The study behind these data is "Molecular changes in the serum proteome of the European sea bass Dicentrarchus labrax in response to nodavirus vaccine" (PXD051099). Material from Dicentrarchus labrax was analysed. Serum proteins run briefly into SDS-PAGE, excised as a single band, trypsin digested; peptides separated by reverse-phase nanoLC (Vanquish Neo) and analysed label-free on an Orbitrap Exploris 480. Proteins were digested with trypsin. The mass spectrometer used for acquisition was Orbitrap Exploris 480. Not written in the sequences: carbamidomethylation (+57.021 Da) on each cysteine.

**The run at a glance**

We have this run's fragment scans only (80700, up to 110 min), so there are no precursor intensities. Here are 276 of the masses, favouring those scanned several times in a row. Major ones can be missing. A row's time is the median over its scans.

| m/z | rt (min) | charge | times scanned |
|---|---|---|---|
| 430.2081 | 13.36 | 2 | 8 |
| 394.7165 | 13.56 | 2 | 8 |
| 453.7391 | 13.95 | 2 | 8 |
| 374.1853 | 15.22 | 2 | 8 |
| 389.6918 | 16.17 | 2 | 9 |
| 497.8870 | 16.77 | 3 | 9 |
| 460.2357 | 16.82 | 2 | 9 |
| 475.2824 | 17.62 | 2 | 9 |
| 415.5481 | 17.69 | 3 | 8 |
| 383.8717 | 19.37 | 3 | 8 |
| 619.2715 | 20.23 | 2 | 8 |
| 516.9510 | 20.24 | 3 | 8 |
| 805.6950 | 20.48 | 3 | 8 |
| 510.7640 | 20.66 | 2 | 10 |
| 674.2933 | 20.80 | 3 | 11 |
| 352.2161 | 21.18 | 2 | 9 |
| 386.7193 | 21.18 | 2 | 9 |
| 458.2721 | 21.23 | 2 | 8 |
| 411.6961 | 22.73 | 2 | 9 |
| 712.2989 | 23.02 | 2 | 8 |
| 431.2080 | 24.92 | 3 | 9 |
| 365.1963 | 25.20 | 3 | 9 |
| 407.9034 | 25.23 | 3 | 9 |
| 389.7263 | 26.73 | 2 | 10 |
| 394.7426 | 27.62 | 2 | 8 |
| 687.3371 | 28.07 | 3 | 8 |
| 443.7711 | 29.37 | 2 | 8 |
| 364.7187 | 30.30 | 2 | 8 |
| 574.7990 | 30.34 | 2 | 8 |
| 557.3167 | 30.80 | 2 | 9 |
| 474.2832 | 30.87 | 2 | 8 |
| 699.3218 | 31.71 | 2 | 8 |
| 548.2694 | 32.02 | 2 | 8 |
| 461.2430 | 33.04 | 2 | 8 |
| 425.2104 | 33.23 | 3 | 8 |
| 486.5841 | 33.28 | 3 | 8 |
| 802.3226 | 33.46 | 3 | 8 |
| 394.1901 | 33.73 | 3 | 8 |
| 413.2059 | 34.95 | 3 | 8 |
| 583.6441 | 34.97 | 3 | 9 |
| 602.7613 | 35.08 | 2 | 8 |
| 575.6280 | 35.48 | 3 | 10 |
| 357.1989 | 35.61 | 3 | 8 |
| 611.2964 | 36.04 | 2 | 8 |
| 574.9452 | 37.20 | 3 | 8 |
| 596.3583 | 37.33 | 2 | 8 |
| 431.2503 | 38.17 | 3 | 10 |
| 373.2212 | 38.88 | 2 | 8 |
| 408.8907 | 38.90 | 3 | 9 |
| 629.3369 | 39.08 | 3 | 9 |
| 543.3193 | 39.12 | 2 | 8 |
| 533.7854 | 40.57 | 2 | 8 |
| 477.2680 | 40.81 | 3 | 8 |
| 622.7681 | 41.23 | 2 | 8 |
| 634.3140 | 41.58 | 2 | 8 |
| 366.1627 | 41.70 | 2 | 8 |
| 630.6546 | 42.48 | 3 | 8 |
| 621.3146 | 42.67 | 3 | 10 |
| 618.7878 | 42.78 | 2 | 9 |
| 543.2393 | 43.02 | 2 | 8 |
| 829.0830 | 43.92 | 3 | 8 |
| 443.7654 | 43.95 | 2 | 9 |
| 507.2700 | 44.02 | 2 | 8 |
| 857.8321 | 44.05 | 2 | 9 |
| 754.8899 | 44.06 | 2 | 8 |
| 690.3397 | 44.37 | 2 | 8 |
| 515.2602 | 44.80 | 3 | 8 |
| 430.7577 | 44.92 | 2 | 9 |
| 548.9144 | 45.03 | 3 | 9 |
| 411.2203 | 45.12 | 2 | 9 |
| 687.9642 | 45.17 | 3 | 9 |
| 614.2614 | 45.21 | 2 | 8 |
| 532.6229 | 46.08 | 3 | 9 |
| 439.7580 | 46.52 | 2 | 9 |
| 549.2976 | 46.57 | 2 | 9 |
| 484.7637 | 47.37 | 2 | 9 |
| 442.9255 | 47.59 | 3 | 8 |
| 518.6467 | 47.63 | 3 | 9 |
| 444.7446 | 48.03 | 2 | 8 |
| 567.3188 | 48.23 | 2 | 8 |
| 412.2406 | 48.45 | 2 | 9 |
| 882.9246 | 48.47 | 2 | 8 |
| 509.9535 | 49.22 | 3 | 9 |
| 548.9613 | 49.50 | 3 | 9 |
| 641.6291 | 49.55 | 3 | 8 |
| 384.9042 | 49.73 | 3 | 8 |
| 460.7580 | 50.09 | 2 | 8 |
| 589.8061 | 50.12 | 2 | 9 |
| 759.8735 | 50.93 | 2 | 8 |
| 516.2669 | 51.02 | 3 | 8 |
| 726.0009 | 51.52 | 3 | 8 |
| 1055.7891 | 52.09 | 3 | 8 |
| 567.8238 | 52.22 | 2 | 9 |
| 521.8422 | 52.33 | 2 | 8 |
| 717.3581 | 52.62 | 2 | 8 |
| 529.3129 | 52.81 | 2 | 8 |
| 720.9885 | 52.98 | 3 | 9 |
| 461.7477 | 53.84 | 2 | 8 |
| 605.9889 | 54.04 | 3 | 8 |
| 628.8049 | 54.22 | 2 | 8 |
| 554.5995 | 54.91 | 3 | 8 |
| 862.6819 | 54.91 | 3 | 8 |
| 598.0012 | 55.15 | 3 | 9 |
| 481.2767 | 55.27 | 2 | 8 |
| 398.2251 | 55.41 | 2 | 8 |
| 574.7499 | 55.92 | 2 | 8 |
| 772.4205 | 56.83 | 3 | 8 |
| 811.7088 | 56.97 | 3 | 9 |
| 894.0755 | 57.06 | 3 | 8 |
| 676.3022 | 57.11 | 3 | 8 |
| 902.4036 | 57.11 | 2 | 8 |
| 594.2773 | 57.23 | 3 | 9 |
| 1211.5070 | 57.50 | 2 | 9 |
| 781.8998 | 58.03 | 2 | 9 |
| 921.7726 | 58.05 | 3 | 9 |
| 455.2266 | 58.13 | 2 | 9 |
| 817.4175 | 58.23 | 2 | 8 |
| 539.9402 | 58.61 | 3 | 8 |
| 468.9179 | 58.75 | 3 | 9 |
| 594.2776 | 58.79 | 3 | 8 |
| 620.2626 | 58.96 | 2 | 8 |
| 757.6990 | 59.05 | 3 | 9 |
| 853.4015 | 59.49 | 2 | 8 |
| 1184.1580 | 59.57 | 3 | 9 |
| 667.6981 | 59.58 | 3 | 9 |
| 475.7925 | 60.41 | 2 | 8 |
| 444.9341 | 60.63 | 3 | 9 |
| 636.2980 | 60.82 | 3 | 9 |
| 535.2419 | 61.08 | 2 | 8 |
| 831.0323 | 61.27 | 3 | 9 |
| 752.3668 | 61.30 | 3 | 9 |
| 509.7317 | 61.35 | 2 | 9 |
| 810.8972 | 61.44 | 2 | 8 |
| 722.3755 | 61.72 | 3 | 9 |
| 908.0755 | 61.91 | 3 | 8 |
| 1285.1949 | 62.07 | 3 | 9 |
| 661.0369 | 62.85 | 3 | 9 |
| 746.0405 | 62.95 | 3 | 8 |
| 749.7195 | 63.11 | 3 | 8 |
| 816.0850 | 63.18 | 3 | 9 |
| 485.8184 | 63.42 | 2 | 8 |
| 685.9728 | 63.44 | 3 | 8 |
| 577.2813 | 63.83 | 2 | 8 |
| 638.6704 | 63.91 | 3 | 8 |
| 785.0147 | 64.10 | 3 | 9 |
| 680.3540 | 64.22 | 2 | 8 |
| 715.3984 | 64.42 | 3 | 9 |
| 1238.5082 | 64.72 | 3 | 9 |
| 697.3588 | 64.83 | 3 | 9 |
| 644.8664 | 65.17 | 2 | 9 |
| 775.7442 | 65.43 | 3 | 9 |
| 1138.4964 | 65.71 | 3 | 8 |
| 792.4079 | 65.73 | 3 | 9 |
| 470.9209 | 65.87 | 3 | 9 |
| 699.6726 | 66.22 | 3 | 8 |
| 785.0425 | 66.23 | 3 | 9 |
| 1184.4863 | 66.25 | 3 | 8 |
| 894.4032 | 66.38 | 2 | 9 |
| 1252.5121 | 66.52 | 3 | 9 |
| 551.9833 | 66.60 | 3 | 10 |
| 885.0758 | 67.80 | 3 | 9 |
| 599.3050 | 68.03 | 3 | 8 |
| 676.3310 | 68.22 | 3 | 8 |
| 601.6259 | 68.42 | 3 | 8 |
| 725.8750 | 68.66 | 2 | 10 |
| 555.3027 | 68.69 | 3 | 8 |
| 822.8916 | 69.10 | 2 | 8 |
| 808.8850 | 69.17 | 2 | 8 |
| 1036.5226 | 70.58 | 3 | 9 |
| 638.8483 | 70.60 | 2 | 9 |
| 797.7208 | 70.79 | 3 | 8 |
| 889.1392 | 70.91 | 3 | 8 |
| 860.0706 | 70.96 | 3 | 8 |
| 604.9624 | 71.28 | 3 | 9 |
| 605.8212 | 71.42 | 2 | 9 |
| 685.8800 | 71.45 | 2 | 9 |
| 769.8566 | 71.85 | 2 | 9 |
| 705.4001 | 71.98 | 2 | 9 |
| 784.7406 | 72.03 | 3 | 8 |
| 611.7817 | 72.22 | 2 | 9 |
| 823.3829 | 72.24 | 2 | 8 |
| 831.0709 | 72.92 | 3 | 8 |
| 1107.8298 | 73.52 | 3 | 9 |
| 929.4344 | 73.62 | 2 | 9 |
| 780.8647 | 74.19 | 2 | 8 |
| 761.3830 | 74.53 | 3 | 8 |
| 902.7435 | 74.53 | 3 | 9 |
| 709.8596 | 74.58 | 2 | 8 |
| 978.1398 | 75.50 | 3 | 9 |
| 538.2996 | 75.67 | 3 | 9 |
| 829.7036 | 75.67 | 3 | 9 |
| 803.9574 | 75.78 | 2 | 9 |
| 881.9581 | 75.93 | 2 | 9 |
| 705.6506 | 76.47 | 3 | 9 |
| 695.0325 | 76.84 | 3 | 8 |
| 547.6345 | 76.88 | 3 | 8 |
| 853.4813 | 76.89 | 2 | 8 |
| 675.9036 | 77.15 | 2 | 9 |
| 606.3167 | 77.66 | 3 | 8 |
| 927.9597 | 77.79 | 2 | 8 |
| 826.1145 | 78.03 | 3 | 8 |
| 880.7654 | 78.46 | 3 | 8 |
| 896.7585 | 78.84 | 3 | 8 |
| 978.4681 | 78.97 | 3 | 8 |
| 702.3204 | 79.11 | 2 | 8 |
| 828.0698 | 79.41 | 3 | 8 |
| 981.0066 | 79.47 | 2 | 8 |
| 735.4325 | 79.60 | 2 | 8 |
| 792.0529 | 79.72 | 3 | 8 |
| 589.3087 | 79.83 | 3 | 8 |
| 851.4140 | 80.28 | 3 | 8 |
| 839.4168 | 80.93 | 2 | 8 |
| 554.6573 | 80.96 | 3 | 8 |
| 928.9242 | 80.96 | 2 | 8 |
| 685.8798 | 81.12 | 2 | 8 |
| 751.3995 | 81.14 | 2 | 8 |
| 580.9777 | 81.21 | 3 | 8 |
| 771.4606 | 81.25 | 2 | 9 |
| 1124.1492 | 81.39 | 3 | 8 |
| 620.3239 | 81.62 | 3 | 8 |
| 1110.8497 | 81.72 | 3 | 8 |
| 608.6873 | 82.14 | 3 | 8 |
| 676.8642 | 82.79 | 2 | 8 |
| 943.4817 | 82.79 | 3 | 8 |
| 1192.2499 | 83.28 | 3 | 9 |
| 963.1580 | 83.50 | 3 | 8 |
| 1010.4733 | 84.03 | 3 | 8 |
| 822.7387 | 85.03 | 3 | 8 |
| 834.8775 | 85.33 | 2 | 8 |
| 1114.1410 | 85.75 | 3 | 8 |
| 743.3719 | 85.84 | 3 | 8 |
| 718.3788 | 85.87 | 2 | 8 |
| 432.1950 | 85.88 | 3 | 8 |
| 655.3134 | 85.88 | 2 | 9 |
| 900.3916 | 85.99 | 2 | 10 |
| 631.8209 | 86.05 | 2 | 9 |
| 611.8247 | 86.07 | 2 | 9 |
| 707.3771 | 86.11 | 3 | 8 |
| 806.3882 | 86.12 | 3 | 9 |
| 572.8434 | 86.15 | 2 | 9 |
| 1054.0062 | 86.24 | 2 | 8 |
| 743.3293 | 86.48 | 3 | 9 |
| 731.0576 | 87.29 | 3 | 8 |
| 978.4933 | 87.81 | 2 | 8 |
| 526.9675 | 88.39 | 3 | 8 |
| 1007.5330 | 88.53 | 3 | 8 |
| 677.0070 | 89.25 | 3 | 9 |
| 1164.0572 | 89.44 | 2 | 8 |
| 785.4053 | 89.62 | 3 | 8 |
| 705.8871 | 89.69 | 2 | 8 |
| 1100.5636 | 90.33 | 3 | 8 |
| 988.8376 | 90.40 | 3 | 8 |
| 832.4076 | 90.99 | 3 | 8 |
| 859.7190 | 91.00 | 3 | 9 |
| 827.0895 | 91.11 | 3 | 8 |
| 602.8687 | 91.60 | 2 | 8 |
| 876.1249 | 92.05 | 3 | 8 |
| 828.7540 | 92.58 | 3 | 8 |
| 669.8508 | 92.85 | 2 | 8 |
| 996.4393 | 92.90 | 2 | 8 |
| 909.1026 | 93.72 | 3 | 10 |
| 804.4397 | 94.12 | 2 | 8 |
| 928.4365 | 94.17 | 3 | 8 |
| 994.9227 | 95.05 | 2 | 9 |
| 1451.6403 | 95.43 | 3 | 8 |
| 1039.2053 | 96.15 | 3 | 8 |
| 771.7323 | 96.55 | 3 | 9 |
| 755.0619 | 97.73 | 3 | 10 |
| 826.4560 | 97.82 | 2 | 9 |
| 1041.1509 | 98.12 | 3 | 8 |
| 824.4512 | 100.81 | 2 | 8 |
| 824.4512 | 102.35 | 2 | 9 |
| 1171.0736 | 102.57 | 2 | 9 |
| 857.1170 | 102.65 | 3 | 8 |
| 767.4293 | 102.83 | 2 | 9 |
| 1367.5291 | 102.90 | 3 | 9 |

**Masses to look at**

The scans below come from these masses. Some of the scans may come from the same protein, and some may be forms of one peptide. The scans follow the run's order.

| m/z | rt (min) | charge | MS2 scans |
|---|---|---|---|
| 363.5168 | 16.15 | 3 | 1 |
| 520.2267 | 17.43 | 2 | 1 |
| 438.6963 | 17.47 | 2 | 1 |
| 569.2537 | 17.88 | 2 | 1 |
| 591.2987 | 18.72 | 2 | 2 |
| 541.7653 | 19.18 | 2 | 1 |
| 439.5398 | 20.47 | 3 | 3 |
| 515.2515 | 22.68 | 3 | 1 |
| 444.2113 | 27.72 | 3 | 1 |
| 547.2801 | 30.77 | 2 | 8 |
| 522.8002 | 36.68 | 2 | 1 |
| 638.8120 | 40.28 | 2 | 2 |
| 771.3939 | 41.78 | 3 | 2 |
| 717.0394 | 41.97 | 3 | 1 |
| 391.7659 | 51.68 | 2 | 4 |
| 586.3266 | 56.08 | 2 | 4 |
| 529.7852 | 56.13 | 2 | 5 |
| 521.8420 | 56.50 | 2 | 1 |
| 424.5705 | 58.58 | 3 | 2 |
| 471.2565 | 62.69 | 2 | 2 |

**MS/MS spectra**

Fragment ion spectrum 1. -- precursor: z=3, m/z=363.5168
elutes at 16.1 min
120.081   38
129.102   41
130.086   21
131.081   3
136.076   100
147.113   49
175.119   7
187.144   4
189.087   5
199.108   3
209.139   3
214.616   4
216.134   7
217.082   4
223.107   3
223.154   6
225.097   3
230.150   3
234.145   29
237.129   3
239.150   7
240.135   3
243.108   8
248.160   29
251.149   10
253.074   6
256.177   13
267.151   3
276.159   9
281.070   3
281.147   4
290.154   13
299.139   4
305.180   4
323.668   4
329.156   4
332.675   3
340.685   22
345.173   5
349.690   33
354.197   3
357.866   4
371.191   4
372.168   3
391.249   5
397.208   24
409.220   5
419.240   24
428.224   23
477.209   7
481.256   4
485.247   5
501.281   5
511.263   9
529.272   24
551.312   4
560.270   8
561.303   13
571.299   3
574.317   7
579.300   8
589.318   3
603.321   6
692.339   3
Leading candidate: VRGN[+0.9840]TYYSK [0.98]
Protein: a variant or close relative of Alpha-2-macroglobulin (LOC127362165, A0A8P4G730)
What each peak is: 120.081 [b2-NH3 2+], 129.102 [y1-H2O], 130.086 [y1-NH3], 136.076 [Y immonium], 147.113 [y1], 189.087 [internal N[+0.9840]T-CO], 199.108 [y3 2+], 214.616 [b4 2+], 216.134 [y2-H2O], 217.082 [internal N[+0.9840]T], 234.145 [y2], 239.150 [b2-NH3], 256.177 [b2], 329.156 [internal RGN[+0.9840]], 397.208 [y3], 428.224 [b4], 501.281 [a5], 511.263 [b5-H2O], 529.272 [b5], 560.270 [y4], 692.339 [b6]

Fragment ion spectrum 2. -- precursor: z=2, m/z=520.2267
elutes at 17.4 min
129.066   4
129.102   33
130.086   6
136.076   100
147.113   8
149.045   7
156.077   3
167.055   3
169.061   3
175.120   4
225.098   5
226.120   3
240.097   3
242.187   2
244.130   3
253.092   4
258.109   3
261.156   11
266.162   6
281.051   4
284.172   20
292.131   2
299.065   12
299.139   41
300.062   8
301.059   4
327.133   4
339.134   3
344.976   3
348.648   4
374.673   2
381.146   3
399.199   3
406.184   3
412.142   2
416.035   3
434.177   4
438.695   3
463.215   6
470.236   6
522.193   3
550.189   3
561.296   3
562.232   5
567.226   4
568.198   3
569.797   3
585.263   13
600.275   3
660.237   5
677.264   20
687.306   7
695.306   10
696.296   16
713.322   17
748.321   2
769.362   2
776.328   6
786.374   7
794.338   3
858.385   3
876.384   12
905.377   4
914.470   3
Leading candidate: YYQDADHK [0.99]
Protein: a variant or close relative of Alpha-2-macroglobulin (LOC127362165, A0A8P4G730)
What each peak is: 129.102 [y1-H2O], 130.086 [y1-NH3], 136.076 [Y immonium], 147.113 [y1], 225.098 [internal DH-CO], 253.092 [internal DH], 266.162 [y2-H2O], 284.172 [y2], 292.131 [internal YQ], 299.139 [a2], 327.133 [b2], 348.648 [y6-NH3 2+], 399.199 [y3], 438.695 [y7 2+], 470.236 [y4], 585.263 [y5], 695.306 [y6-H2O], 696.296 [y6-NH3], 713.322 [y6], 876.384 [y7]

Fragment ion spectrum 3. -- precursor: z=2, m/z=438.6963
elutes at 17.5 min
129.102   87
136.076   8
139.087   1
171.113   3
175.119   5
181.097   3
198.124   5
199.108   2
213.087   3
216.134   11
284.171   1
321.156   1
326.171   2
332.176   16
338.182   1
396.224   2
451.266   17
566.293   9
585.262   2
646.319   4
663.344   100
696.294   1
Leading candidate: YQDADHK [0.60]
Protein: a variant or close relative of Alpha-2-macroglobulin (LOC127362165, A0A8P4G730), if the peptide is right
What each peak is: 129.102 [y1-H2O], 136.076 [Y immonium], 284.171 [y2], 585.262 [y5], 696.294 [y6-NH3]

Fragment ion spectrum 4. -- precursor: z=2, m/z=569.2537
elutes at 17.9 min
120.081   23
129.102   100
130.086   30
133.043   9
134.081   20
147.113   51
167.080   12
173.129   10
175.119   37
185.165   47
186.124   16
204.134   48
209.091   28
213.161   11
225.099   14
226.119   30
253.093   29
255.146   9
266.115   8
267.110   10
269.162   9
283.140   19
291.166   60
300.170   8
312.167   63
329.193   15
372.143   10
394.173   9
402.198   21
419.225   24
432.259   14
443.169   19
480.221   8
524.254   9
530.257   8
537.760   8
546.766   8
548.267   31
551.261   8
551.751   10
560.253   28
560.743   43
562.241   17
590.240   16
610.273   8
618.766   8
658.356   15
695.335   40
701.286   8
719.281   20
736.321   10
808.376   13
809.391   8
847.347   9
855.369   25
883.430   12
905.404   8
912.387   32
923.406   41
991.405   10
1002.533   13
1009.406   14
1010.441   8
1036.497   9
Leading candidate: KN[-17.0265]GCFEQSGK [0.75]
Protein: a variant or close relative of Alpha-2-macroglobulin (LOC127362165, A0A8P4G730), if the peptide is right
What each peak is: 120.081 [F immonium], 129.102 [y1-H2O], 130.086 [y1-NH3], 133.043 [C(cam) immonium], 147.113 [y1], 186.124 [y2-H2O], 204.134 [y2], 209.091 [b2-NH3], 226.119 [b2], 255.146 [a3], 266.115 [b3-NH3], 283.140 [b3], 291.166 [y3], 402.198 [y4-NH3], 419.225 [y4], 443.169 [b4], 530.257 [y5-H2O], 548.267 [y5], 560.253 [precursor-H2O 2+], 560.743 [precursor-NH3 2+], 562.241 [a5], 590.240 [b5], 695.335 [y6], 719.281 [b6], 847.347 [b7], 855.369 [y7], 912.387 [y8], 1009.406 [y9]

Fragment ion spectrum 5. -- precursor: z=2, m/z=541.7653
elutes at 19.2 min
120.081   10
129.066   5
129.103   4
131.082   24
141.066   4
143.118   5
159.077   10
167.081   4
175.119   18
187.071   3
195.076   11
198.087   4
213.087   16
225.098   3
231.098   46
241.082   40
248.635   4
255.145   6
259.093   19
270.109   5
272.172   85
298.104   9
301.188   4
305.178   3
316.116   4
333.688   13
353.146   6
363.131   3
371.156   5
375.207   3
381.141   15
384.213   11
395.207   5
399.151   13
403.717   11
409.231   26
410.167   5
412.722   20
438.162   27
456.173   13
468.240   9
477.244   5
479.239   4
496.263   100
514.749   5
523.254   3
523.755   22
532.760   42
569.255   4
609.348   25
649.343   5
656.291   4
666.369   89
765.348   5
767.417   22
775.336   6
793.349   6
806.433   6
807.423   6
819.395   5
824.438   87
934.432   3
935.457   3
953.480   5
Leading candidate: EEGTGISHPR [0.99]
Protein: a variant or close relative of Alpha-2-macroglobulin (LOC127362165, A0A8P4G730)
What each peak is: 131.082 [internal GT-CO], 141.066 [internal GT-H2O], 159.077 [internal GT], 175.119 [y1], 187.071 [internal EG], 225.098 [internal SH], 231.098 [a2], 241.082 [b2-H2O], 255.145 [y2-NH3], 259.093 [b2], 272.172 [y2], 298.104 [b3-H2O], 305.178 [y5 2+], 316.116 [b3], 333.688 [y6 2+], 375.207 [y7-H2O 2+], 384.213 [y7 2+], 395.207 [internal GISH], 399.151 [b4-H2O], 403.717 [y8-H2O 2+], 409.231 [y3], 412.722 [y8 2+], 456.173 [b5-H2O], 468.240 [y9-H2O 2+], 477.244 [y9 2+], 479.239 [y4-NH3], 496.263 [y4], 532.760 [precursor-H2O 2+], 569.255 [b6-H2O], 609.348 [y5], 649.343 [y6-NH3], 656.291 [b7-H2O], 666.369 [y6], 767.417 [y7], 793.349 [b8-H2O], 806.433 [y8-H2O], 824.438 [y8], 953.480 [y9]

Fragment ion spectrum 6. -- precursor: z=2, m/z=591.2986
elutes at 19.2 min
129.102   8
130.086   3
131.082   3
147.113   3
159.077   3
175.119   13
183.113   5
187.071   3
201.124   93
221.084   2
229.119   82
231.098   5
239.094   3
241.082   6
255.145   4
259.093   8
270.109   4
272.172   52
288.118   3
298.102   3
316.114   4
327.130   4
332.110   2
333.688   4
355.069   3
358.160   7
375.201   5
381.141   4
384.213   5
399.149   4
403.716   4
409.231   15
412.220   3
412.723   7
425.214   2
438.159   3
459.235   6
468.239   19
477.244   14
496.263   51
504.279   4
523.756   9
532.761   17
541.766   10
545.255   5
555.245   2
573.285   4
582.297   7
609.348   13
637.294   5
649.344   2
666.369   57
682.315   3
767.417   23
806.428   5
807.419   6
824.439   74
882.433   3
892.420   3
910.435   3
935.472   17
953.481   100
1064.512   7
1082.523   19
Relative to scan 5, this peptide measures about 99.07 Da heavier. Shared peaks include that scan's y6, y6 2+, y7, y7 2+, y8, y8 2+, y9 and y9 2+. Shifted by that mass: scan 5's b2 to 358.160 (b3 here).
Leading candidate: VEEGTGISHPR [0.99]
Protein: a variant or close relative of Alpha-2-macroglobulin (LOC127362165, A0A8P4G730)
What each peak is: 131.082 [internal GT-CO], 159.077 [internal GT], 175.119 [y1], 187.071 [internal EG], 201.124 [a2], 229.119 [b2], 231.098 [internal EE-CO], 241.082 [internal EE-H2O], 255.145 [y2-NH3], 259.093 [internal EE], 270.109 [internal EGT-H2O], 272.172 [y2], 288.118 [internal EGT], 298.102 [internal EEG-H2O], 316.114 [internal EEG], 333.688 [y6 2+], 358.160 [b3], 384.213 [y7 2+], 403.716 [y8-H2O 2+], 409.231 [y3], 412.723 [y8 2+], 468.239 [y9-H2O 2+], 477.244 [y9 2+], 496.263 [y4], 532.761 [y10-H2O 2+], 541.766 [y10 2+], 555.245 [b6-H2O], 582.297 [precursor-H2O 2+], 609.348 [y5], 649.344 [y6-NH3], 666.369 [y6], 767.417 [y7], 806.428 [y8-H2O], 807.419 [y8-NH3], 824.439 [y8], 882.433 [a9], 892.420 [b9-H2O], 910.435 [b9], 935.472 [y9-H2O], 953.481 [y9], 1064.512 [y10-H2O], 1082.523 [y10]

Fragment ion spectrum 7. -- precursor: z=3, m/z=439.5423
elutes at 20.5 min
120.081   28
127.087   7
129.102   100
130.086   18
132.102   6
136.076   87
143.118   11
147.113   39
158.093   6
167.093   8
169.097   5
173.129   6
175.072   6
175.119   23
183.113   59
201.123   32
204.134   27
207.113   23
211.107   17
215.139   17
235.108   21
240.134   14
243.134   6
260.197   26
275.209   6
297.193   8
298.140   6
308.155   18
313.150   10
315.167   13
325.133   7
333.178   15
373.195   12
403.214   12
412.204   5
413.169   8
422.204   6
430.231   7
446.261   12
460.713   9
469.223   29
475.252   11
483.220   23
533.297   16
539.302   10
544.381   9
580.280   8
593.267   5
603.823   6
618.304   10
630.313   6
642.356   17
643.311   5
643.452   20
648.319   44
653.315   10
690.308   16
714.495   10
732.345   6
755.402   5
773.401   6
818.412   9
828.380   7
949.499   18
Leading candidate: not identified

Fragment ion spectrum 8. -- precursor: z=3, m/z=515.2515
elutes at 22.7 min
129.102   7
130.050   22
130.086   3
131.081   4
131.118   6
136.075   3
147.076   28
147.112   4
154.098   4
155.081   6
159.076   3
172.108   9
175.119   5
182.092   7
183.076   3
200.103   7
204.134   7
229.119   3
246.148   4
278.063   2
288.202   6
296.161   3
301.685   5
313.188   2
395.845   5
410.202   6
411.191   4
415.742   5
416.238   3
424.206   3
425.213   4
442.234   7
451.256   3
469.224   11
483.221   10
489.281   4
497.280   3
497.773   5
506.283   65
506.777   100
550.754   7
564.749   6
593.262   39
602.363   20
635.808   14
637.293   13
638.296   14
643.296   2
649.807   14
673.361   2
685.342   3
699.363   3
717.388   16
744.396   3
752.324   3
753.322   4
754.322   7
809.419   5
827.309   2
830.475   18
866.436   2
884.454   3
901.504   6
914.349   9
Leading candidate: GREYHQGHYGLVQ [0.99]
Protein: a variant or close relative of Alpha-2-macroglobulin (LOC127362165, A0A8P4G730)
What each peak is: 130.050 [y1-NH3], 136.075 [Y immonium], 147.076 [y1], 229.119 [y2-NH3], 246.148 [y2], 483.221 [b8 2+], 564.749 [b9 2+], 593.262 [b10 2+], 643.296 [b5], 649.807 [b11 2+], 754.322 [b6-NH3]

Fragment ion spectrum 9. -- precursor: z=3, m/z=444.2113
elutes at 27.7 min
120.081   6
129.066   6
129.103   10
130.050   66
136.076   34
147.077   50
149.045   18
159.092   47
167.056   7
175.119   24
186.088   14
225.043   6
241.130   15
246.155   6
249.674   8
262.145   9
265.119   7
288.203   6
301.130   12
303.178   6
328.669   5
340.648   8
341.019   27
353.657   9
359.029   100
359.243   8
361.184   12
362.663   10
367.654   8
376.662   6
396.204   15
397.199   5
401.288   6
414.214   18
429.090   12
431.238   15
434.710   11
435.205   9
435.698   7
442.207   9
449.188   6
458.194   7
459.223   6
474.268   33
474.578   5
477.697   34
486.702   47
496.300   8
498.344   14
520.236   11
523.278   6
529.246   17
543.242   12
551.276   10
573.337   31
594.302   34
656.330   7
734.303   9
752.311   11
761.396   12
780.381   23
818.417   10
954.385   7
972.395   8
Compared with scan 8, the neutral mass is about 213.12 Da lighter. Recurring here: scan 8's y1. Moved by the same mass, divided by the ion's charge: that scan's b8 2+ to 376.662 (b6 2+ here), b9 2+ to 458.194 (b7 2+ here), b10 2+ to 486.702 (b8 2+ here), b11 2+ to 543.242 (b9 2+ here).
Leading candidate: EYHQGHYGLVQ [0.98]
Protein: a variant or close relative of Alpha-2-macroglobulin (LOC127362165, A0A8P4G730)
What each peak is: 129.066 [y1-H2O], 130.050 [y1-NH3], 136.076 [Y immonium], 147.077 [y1], 265.119 [a2], 367.654 [b6-H2O 2+], 376.662 [b6 2+], 449.188 [b7-H2O 2+], 458.194 [b7 2+], 477.697 [b8-H2O 2+], 486.702 [b8 2+], 543.242 [b9 2+], 734.303 [b6-H2O], 752.311 [b6], 954.385 [b8-H2O], 972.395 [b8]

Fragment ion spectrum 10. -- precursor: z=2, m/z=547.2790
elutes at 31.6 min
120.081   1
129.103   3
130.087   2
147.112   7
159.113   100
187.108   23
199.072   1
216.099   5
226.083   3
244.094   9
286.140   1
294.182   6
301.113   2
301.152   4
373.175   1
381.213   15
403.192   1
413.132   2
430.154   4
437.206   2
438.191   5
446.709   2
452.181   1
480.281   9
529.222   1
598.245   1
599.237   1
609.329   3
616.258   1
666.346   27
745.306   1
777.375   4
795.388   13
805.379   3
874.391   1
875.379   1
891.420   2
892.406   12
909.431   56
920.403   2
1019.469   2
Leading candidate: ALNEGEVSFK [0.99]
Protein: a variant or close relative of Alpha-2-macroglobulin (LOC127362165, A0A8P4G730)
What each peak is: 120.081 [F immonium], 129.103 [y1-H2O], 130.087 [y1-NH3], 147.112 [y1], 159.113 [internal VS-CO], 187.108 [internal VS], 216.099 [internal NE-CO], 226.083 [internal NE-H2O], 244.094 [internal NE], 286.140 [internal GEV], 294.182 [y2], 301.113 [internal NEG], 381.213 [y3], 430.154 [internal NEGE], 446.709 [y8-NH3 2+], 480.281 [y4], 609.329 [y5], 666.346 [y6], 777.375 [y7-H2O], 795.388 [y7], 891.420 [y8-H2O], 892.406 [y8-NH3], 909.431 [y8]

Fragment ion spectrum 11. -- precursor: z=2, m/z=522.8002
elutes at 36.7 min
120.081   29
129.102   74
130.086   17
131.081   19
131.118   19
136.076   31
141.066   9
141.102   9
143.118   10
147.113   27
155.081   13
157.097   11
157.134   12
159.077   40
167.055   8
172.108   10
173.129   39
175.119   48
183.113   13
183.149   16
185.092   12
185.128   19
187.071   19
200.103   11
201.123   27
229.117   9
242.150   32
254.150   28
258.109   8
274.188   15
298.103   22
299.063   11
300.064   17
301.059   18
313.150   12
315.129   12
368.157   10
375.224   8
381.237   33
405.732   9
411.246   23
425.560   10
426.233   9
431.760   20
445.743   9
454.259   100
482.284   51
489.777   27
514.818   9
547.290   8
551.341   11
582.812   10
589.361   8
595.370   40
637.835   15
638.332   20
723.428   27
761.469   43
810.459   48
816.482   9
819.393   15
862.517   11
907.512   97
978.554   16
Leading candidate: EVVQTLEVK [0.35]
Protein: a variant or close relative of Alpha-2-macroglobulin (LOC127362165, A0A8P4G730), if the peptide is right
What each peak is: 129.102 [y1-H2O], 130.086 [y1-NH3], 147.113 [y1], 201.123 [a2], 229.117 [b2], 375.224 [y3], 589.361 [y5], 816.482 [y7]

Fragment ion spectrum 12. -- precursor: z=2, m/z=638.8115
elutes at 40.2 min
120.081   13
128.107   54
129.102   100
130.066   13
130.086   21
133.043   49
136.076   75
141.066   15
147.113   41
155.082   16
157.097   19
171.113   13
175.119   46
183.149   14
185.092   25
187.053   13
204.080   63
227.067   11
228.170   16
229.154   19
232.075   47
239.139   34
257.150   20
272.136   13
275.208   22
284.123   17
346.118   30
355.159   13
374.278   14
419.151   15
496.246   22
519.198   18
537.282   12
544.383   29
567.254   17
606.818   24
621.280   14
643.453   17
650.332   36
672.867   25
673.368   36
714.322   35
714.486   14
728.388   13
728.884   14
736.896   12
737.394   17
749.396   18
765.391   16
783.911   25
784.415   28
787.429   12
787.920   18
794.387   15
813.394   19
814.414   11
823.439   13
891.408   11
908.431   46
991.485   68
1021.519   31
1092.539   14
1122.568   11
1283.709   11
Leading candidate: SPTPEDLGYAAR [0.70]
Protein: a variant or close relative of Alpha-2-macroglobulin (LOC127362165, A0A8P4G730), if the peptide is right
What each peak is: 136.076 [Y immonium], 157.097 [a2], 175.119 [y1], 185.092 [b2], 496.246 [y9 2+], 537.282 [y5], 765.391 [y7], 991.485 [y9], 1092.539 [y10]

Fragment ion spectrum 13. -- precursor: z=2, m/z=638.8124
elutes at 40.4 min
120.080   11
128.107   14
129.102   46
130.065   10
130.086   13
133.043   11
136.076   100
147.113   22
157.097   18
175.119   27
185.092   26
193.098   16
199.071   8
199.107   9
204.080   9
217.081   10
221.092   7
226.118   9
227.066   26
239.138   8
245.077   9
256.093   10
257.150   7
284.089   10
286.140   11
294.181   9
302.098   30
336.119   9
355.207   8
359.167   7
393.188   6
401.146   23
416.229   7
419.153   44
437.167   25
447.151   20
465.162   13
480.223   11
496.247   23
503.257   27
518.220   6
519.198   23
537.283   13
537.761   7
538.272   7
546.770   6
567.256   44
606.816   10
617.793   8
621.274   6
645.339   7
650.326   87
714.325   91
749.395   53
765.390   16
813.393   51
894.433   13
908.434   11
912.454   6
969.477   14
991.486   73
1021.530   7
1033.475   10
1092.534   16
Leading candidate: SPTPEDLGYAAR [0.99]
Protein: a variant or close relative of Alpha-2-macroglobulin (LOC127362165, A0A8P4G730)
What each peak is: 136.076 [Y immonium], 157.097 [a2], 175.119 [y1], 185.092 [b2], 286.140 [b3], 496.247 [y9 2+], 537.283 [y5], 537.761 [y10-H2O 2+], 546.770 [y10 2+], 765.390 [y7], 894.433 [y8], 991.486 [y9], 1092.534 [y10]

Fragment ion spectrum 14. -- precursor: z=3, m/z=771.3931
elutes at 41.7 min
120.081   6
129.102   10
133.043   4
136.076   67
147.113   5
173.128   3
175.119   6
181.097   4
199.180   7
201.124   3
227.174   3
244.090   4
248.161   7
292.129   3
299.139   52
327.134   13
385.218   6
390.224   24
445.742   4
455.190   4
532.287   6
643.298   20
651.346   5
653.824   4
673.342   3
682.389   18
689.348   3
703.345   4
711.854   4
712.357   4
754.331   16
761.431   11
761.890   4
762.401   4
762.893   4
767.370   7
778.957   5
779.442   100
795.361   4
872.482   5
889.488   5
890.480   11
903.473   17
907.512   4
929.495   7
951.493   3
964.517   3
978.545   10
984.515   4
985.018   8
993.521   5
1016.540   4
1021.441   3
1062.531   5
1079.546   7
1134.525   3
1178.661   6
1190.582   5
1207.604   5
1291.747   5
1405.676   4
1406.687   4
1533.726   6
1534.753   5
Leading candidate: YYQDADHKLSLAQPPSLHTK [0.99]
Protein: a variant or close relative of Alpha-2-macroglobulin (LOC127362165, A0A8P4G730)
What each peak is: 129.102 [y1-H2O], 136.076 [Y immonium], 147.113 [y1], 173.128 [internal LS-CO], 201.124 [internal LS], 248.161 [y2], 292.129 [internal YQ], 299.139 [a2], 327.134 [b2], 385.218 [y3], 390.224 [y7 2+], 445.742 [y8-NH3 2+], 455.190 [b3], 532.287 [internal PPSLH], 682.389 [y6], 703.345 [b12 2+], 761.431 [y7-H2O], 767.370 [b13 2+], 778.957 [y14 2+], 779.442 [y7], 889.488 [y8-H2O], 890.480 [y8-NH3], 907.512 [y8], 929.495 [y17 2+], 978.545 [y9], 984.515 [y18-H2O 2+], 985.018 [y18-NH3 2+], 993.521 [y18 2+], 1021.441 [b8], 1134.525 [b9], 1178.661 [y11], 1291.747 [y12], 1405.676 [b12], 1406.687 [b12 iso1], 1533.726 [b13]

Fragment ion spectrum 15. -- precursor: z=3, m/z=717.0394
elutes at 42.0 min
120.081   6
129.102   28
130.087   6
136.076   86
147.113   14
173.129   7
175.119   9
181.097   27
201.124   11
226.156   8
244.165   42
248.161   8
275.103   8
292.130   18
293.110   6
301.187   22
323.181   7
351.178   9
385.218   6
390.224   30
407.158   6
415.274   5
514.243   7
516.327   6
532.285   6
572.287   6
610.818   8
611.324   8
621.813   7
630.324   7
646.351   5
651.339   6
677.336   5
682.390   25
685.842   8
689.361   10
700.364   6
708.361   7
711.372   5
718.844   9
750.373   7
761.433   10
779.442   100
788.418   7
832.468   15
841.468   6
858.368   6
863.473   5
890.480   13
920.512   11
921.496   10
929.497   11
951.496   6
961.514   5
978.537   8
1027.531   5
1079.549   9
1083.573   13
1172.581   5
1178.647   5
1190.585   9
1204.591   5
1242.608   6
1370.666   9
Relative to scan 14, this peptide measures about 163.06 Da lighter. The peaks in common include scan 14's y2, y3, y6, y7, y7 2+, y9, y11 and y17 2+. Shifted by that mass, divided by the ion's charge: that scan's b3 to 292.130 (b2 here), b8 to 858.368 (b7 here), b12 to 1242.608 (b11 here), b12 2+ to 621.813 (b11 2+ here), b13 to 1370.666 (b12 here).
Leading candidate: YQDADHKLSLAQPPSLHTK [0.99]
Protein: a variant or close relative of Alpha-2-macroglobulin (LOC127362165, A0A8P4G730)
What each peak is: 129.102 [y1-H2O], 130.087 [y1-NH3], 136.076 [Y immonium], 147.113 [y1], 173.129 [internal LS-CO], 201.124 [internal LS], 248.161 [y2], 275.103 [b2-NH3], 292.130 [b2], 385.218 [y3], 390.224 [y7 2+], 407.158 [b3], 532.285 [internal PPSLH], 621.813 [b11 2+], 677.336 [b12-NH3 2+], 682.390 [y6], 685.842 [b12 2+], 711.372 [precursor-NH3 3+], 761.433 [y7-H2O], 779.442 [y7], 858.368 [b7], 863.473 [y16-NH3 2+], 890.480 [y8-NH3], 929.497 [y17 2+], 951.496 [b17 2+], 961.514 [y9-NH3], 978.537 [y9], 1178.647 [y11], 1242.608 [b11], 1370.666 [b12]

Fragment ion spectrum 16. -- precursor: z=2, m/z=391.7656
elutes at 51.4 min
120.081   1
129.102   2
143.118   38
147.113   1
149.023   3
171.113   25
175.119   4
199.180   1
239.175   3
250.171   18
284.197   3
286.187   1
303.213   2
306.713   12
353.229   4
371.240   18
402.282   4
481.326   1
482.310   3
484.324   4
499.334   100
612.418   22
Leading candidate: GLLPVRK [0.99]
Protein: a variant or close relative of Alpha-2-macroglobulin (LOC127362165, A0A8P4G730)
What each peak is: 129.102 [y1-H2O], 143.118 [a2], 147.113 [y1], 171.113 [b2], 250.171 [y4 2+], 284.197 [b3], 286.187 [y2-NH3], 303.213 [y2], 306.713 [y5 2+], 353.229 [internal PVR], 402.282 [y3], 481.326 [y4-H2O], 482.310 [y4-NH3], 499.334 [y4], 612.418 [y5]

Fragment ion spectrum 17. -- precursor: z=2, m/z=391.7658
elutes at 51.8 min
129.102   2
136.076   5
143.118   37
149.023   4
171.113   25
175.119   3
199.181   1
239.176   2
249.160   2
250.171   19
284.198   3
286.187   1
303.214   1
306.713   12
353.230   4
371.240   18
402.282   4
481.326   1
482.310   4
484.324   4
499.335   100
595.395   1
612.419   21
The same precursor as scan 16 and at about the same time. Recurring here: that scan's b2, b3, y2, y3, y4, y4 2+, y5 and y5 2+.
Leading candidate: GLLPVRK [0.95]
Protein: a variant or close relative of Alpha-2-macroglobulin (LOC127362165, A0A8P4G730)
What each peak is: 129.102 [y1-H2O], 143.118 [a2], 171.113 [b2], 250.171 [y4 2+], 284.198 [b3], 286.187 [y2-NH3], 303.214 [y2], 306.713 [y5 2+], 353.230 [internal PVR], 402.282 [y3], 481.326 [y4-H2O], 482.310 [y4-NH3], 499.335 [y4], 595.395 [y5-NH3], 612.419 [y5]

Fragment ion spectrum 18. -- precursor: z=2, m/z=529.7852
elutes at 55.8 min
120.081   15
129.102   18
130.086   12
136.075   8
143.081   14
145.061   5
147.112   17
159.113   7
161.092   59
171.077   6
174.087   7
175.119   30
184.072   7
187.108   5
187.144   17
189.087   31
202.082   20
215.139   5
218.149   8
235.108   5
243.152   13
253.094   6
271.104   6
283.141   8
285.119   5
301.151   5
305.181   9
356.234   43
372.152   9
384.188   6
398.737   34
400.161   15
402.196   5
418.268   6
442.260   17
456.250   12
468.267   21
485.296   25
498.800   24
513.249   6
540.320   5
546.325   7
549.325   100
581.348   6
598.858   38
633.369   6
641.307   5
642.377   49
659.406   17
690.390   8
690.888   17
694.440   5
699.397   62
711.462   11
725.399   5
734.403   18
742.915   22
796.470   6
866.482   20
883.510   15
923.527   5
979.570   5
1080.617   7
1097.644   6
Leading candidate: FDHLQLSAK [0.99]
Protein: a variant or close relative of Alpha-2-macroglobulin (LOC127362165, A0A8P4G730)
What each peak is: 120.081 [F immonium], 129.102 [y1-H2O], 130.086 [y1-NH3], 147.112 [y1], 218.149 [y2], 235.108 [a2], 305.181 [y3], 398.737 [y7 2+], 400.161 [b3], 418.268 [y4], 456.250 [y8 2+], 513.249 [b4], 546.325 [y5], 641.307 [b5], 642.377 [y6-NH3], 659.406 [y6], 796.470 [y7]

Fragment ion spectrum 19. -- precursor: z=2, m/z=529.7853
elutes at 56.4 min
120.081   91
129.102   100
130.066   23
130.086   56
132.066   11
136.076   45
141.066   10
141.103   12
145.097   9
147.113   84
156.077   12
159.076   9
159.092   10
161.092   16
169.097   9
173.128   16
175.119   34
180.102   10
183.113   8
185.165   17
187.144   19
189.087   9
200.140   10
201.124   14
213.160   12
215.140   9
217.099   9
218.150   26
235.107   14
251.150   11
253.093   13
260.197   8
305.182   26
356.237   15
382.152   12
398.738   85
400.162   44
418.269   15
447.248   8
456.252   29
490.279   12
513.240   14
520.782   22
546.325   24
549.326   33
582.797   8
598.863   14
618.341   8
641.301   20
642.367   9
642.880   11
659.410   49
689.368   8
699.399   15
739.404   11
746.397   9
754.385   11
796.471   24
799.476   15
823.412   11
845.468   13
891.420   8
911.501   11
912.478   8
The same precursor as scan 18. Shared peaks include scan 18's y2, y3, y4, y5, y6, y7, y7 2+ and y8 2+.
Leading candidate: FDHLQLSAK [0.99]
Protein: a variant or close relative of Alpha-2-macroglobulin (LOC127362165, A0A8P4G730)
What each peak is: 120.081 [F immonium], 129.102 [y1-H2O], 130.086 [y1-NH3], 141.066 [internal SA-H2O], 147.113 [y1], 159.076 [internal SA], 200.140 [y2-H2O], 201.124 [y2-NH3], 218.150 [y2], 235.107 [a2], 251.150 [internal HL], 253.093 [internal DH], 305.182 [y3], 382.152 [b3-H2O], 398.738 [y7 2+], 400.162 [b3], 418.269 [y4], 447.248 [y8-H2O 2+], 456.252 [y8 2+], 513.240 [b4], 520.782 [precursor-H2O 2+], 546.325 [y5], 641.301 [b5], 659.410 [y6], 754.385 [b6], 796.471 [y7], 823.412 [b7-H2O], 911.501 [y8]

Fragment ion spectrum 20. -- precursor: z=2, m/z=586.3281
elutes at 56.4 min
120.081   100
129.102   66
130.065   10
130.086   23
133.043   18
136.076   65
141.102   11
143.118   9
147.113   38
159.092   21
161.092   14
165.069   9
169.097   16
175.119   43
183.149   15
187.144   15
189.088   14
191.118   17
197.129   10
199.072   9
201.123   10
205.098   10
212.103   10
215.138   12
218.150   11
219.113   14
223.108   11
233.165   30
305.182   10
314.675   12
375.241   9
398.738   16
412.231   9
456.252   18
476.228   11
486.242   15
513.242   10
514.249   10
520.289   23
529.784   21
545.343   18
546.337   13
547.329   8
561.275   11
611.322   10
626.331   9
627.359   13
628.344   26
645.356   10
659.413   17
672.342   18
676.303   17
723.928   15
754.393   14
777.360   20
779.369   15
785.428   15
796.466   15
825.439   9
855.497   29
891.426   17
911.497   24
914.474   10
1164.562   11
Compared with scan 19, the neutral mass is about 113.09 Da heavier. Recurring here: that scan's y1, y2, y3, y6, y7, y7 2+, y8 and y8 2+. Shifted by that mass: that scan's b3 to 513.242 (b4 here), b4 to 626.331 (b5 here), b5 to 754.393 (b6 here).
Leading candidate: LFDHLQLSAK [0.99]
Protein: a variant or close relative of Alpha-2-macroglobulin (LOC127362165, A0A8P4G730)
What each peak is: 120.081 [F immonium], 129.102 [y1-H2O], 130.086 [y1-NH3], 147.113 [y1], 201.123 [y2-NH3], 218.150 [y2], 233.165 [a2], 305.182 [y3], 398.738 [y7 2+], 456.252 [y8 2+], 513.242 [b4], 529.784 [y9 2+], 626.331 [b5], 659.413 [y6], 754.393 [b6], 796.466 [y7], 911.497 [y8]

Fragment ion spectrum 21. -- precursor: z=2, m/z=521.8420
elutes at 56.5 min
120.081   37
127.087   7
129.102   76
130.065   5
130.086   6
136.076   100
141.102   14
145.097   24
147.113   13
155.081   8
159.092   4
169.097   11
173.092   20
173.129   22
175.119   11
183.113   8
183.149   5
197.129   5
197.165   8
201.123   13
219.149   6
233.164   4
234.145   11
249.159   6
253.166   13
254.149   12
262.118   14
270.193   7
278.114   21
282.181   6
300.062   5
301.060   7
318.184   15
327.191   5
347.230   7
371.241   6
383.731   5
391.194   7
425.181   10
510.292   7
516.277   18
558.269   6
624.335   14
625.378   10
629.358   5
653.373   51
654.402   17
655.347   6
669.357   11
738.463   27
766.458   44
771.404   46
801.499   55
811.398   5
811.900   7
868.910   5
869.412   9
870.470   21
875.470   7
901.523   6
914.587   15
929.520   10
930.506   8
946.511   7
Leading candidate: KIFGLLPVR [0.65]
Protein: a variant or close relative of Alpha-2-macroglobulin (LOC127362165, A0A8P4G730), if the peptide is right
What each peak is: 120.081 [F immonium], 175.119 [y1], 371.241 [y3], 801.499 [y7], 914.587 [y8]

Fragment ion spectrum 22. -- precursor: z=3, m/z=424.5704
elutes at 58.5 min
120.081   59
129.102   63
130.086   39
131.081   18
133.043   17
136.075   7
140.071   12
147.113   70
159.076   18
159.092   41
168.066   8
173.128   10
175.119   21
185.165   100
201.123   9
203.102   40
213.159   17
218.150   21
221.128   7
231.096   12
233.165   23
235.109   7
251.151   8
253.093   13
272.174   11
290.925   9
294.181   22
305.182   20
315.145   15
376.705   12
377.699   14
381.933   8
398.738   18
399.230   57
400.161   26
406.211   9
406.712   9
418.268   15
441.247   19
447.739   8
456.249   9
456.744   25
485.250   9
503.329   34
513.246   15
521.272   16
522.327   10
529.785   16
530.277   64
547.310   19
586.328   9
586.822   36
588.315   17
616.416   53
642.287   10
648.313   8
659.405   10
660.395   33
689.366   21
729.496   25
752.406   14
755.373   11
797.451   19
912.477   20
Relative to scan 20, this peptide measures about 100.05 Da heavier. Shared peaks include that scan's y1, y2 and y3.
Leading candidate: VLFDHLQ[+0.9840]LSAK [0.99]
Protein: a variant or close relative of Alpha-2-macroglobulin (LOC127362165, A0A8P4G730)
What each peak is: 120.081 [F immonium], 129.102 [y1-H2O], 130.086 [y1-NH3], 131.081 [internal SA-CO], 147.113 [y1], 159.076 [internal SA], 185.165 [a2], 201.123 [y2-NH3], 213.159 [b2], 218.150 [y2], 251.151 [internal HL], 253.093 [internal DH], 305.182 [y3], 399.230 [y7 2+], 400.161 [internal FDH], 418.268 [y4], 447.739 [y8-H2O 2+], 456.744 [y8 2+], 513.246 [internal LFDH], 521.272 [y9-H2O 2+], 530.277 [y9 2+], 547.310 [y5], 586.822 [y10 2+], 660.395 [y6], 797.451 [y7], 912.477 [y8]

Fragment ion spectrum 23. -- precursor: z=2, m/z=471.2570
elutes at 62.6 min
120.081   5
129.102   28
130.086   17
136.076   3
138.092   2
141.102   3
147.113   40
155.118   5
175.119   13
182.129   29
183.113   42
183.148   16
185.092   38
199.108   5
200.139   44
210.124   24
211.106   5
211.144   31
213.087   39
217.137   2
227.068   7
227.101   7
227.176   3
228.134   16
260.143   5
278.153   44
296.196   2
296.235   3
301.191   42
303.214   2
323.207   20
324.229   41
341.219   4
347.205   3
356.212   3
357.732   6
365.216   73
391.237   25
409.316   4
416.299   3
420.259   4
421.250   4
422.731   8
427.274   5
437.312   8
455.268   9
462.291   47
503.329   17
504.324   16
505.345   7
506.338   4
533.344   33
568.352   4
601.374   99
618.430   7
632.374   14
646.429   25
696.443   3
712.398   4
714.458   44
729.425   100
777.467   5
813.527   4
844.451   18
Leading candidate: PDPESLKR [0.99]
Protein: a variant or close relative of Alpha-2-macroglobulin (LOC127362165, A0A8P4G730)
What each peak is: 175.119 [y1], 185.092 [a2], 213.087 [b2], 303.214 [y2], 356.212 [y6-H2O 2+], 365.216 [y6 2+], 416.299 [y3], 422.731 [y7 2+], 503.329 [y4], 632.374 [y5], 712.398 [y6-NH3], 729.425 [y6], 844.451 [y7]

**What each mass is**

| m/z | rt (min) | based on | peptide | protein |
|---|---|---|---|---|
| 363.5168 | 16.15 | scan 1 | VRGN[+0.9840]TYYSK | a variant or close relative of Alpha-2-macroglobulin (A0A8P4G730) |
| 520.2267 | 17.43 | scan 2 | YYQDADHK | a variant or close relative of Alpha-2-macroglobulin (A0A8P4G730) |
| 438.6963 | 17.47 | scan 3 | YQDADHK (uncertain) | a variant or close relative of Alpha-2-macroglobulin (A0A8P4G730), if the peptide is right |
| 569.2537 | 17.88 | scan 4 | KN[-17.0265]GCFEQSGK (uncertain) | a variant or close relative of Alpha-2-macroglobulin (A0A8P4G730), if the peptide is right |
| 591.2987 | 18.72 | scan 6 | VEEGTGISHPR | a variant or close relative of Alpha-2-macroglobulin (A0A8P4G730) |
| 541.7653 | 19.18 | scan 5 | EEGTGISHPR | a variant or close relative of Alpha-2-macroglobulin (A0A8P4G730) |
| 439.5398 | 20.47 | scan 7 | no label | - |
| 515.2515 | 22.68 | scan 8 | GREYHQGHYGLVQ | a variant or close relative of Alpha-2-macroglobulin (A0A8P4G730) |
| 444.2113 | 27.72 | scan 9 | EYHQGHYGLVQ | a variant or close relative of Alpha-2-macroglobulin (A0A8P4G730) |
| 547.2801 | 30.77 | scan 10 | ALNEGEVSFK | a variant or close relative of Alpha-2-macroglobulin (A0A8P4G730) |
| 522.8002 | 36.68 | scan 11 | EVVQTLEVK (only a guess) | a variant or close relative of Alpha-2-macroglobulin (A0A8P4G730), if the peptide is right |
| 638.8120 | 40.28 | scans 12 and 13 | SPTPEDLGYAAR | a variant or close relative of Alpha-2-macroglobulin (A0A8P4G730) |
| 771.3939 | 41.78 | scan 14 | YYQDADHKLSLAQPPSLHTK | a variant or close relative of Alpha-2-macroglobulin (A0A8P4G730) |
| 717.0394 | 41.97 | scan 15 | YQDADHKLSLAQPPSLHTK | a variant or close relative of Alpha-2-macroglobulin (A0A8P4G730) |
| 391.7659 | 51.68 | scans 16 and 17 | GLLPVRK | a variant or close relative of Alpha-2-macroglobulin (A0A8P4G730) |
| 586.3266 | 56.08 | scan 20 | LFDHLQLSAK | a variant or close relative of Alpha-2-macroglobulin (A0A8P4G730) |
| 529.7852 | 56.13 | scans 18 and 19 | FDHLQLSAK | a variant or close relative of Alpha-2-macroglobulin (A0A8P4G730) |
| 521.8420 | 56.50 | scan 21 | KIFGLLPVR (uncertain) | a variant or close relative of Alpha-2-macroglobulin (A0A8P4G730), if the peptide is right |
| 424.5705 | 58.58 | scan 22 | VLFDHLQ[+0.9840]LSAK | a variant or close relative of Alpha-2-macroglobulin (A0A8P4G730) |
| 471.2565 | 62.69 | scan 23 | PDPESLKR | a variant or close relative of Alpha-2-macroglobulin (A0A8P4G730) |

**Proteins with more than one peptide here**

- Scans 1, 2, 5, 6, 8, 9, 10, 13, 14, 15, 16, 17, 18, 19, 20, 22 and 23: 15 peptides of Alpha-2-macroglobulin (LOC127362165, A0A8P4G730) or of its close relatives. Scans 3, 4, 11, 12 and 21 may belong here too.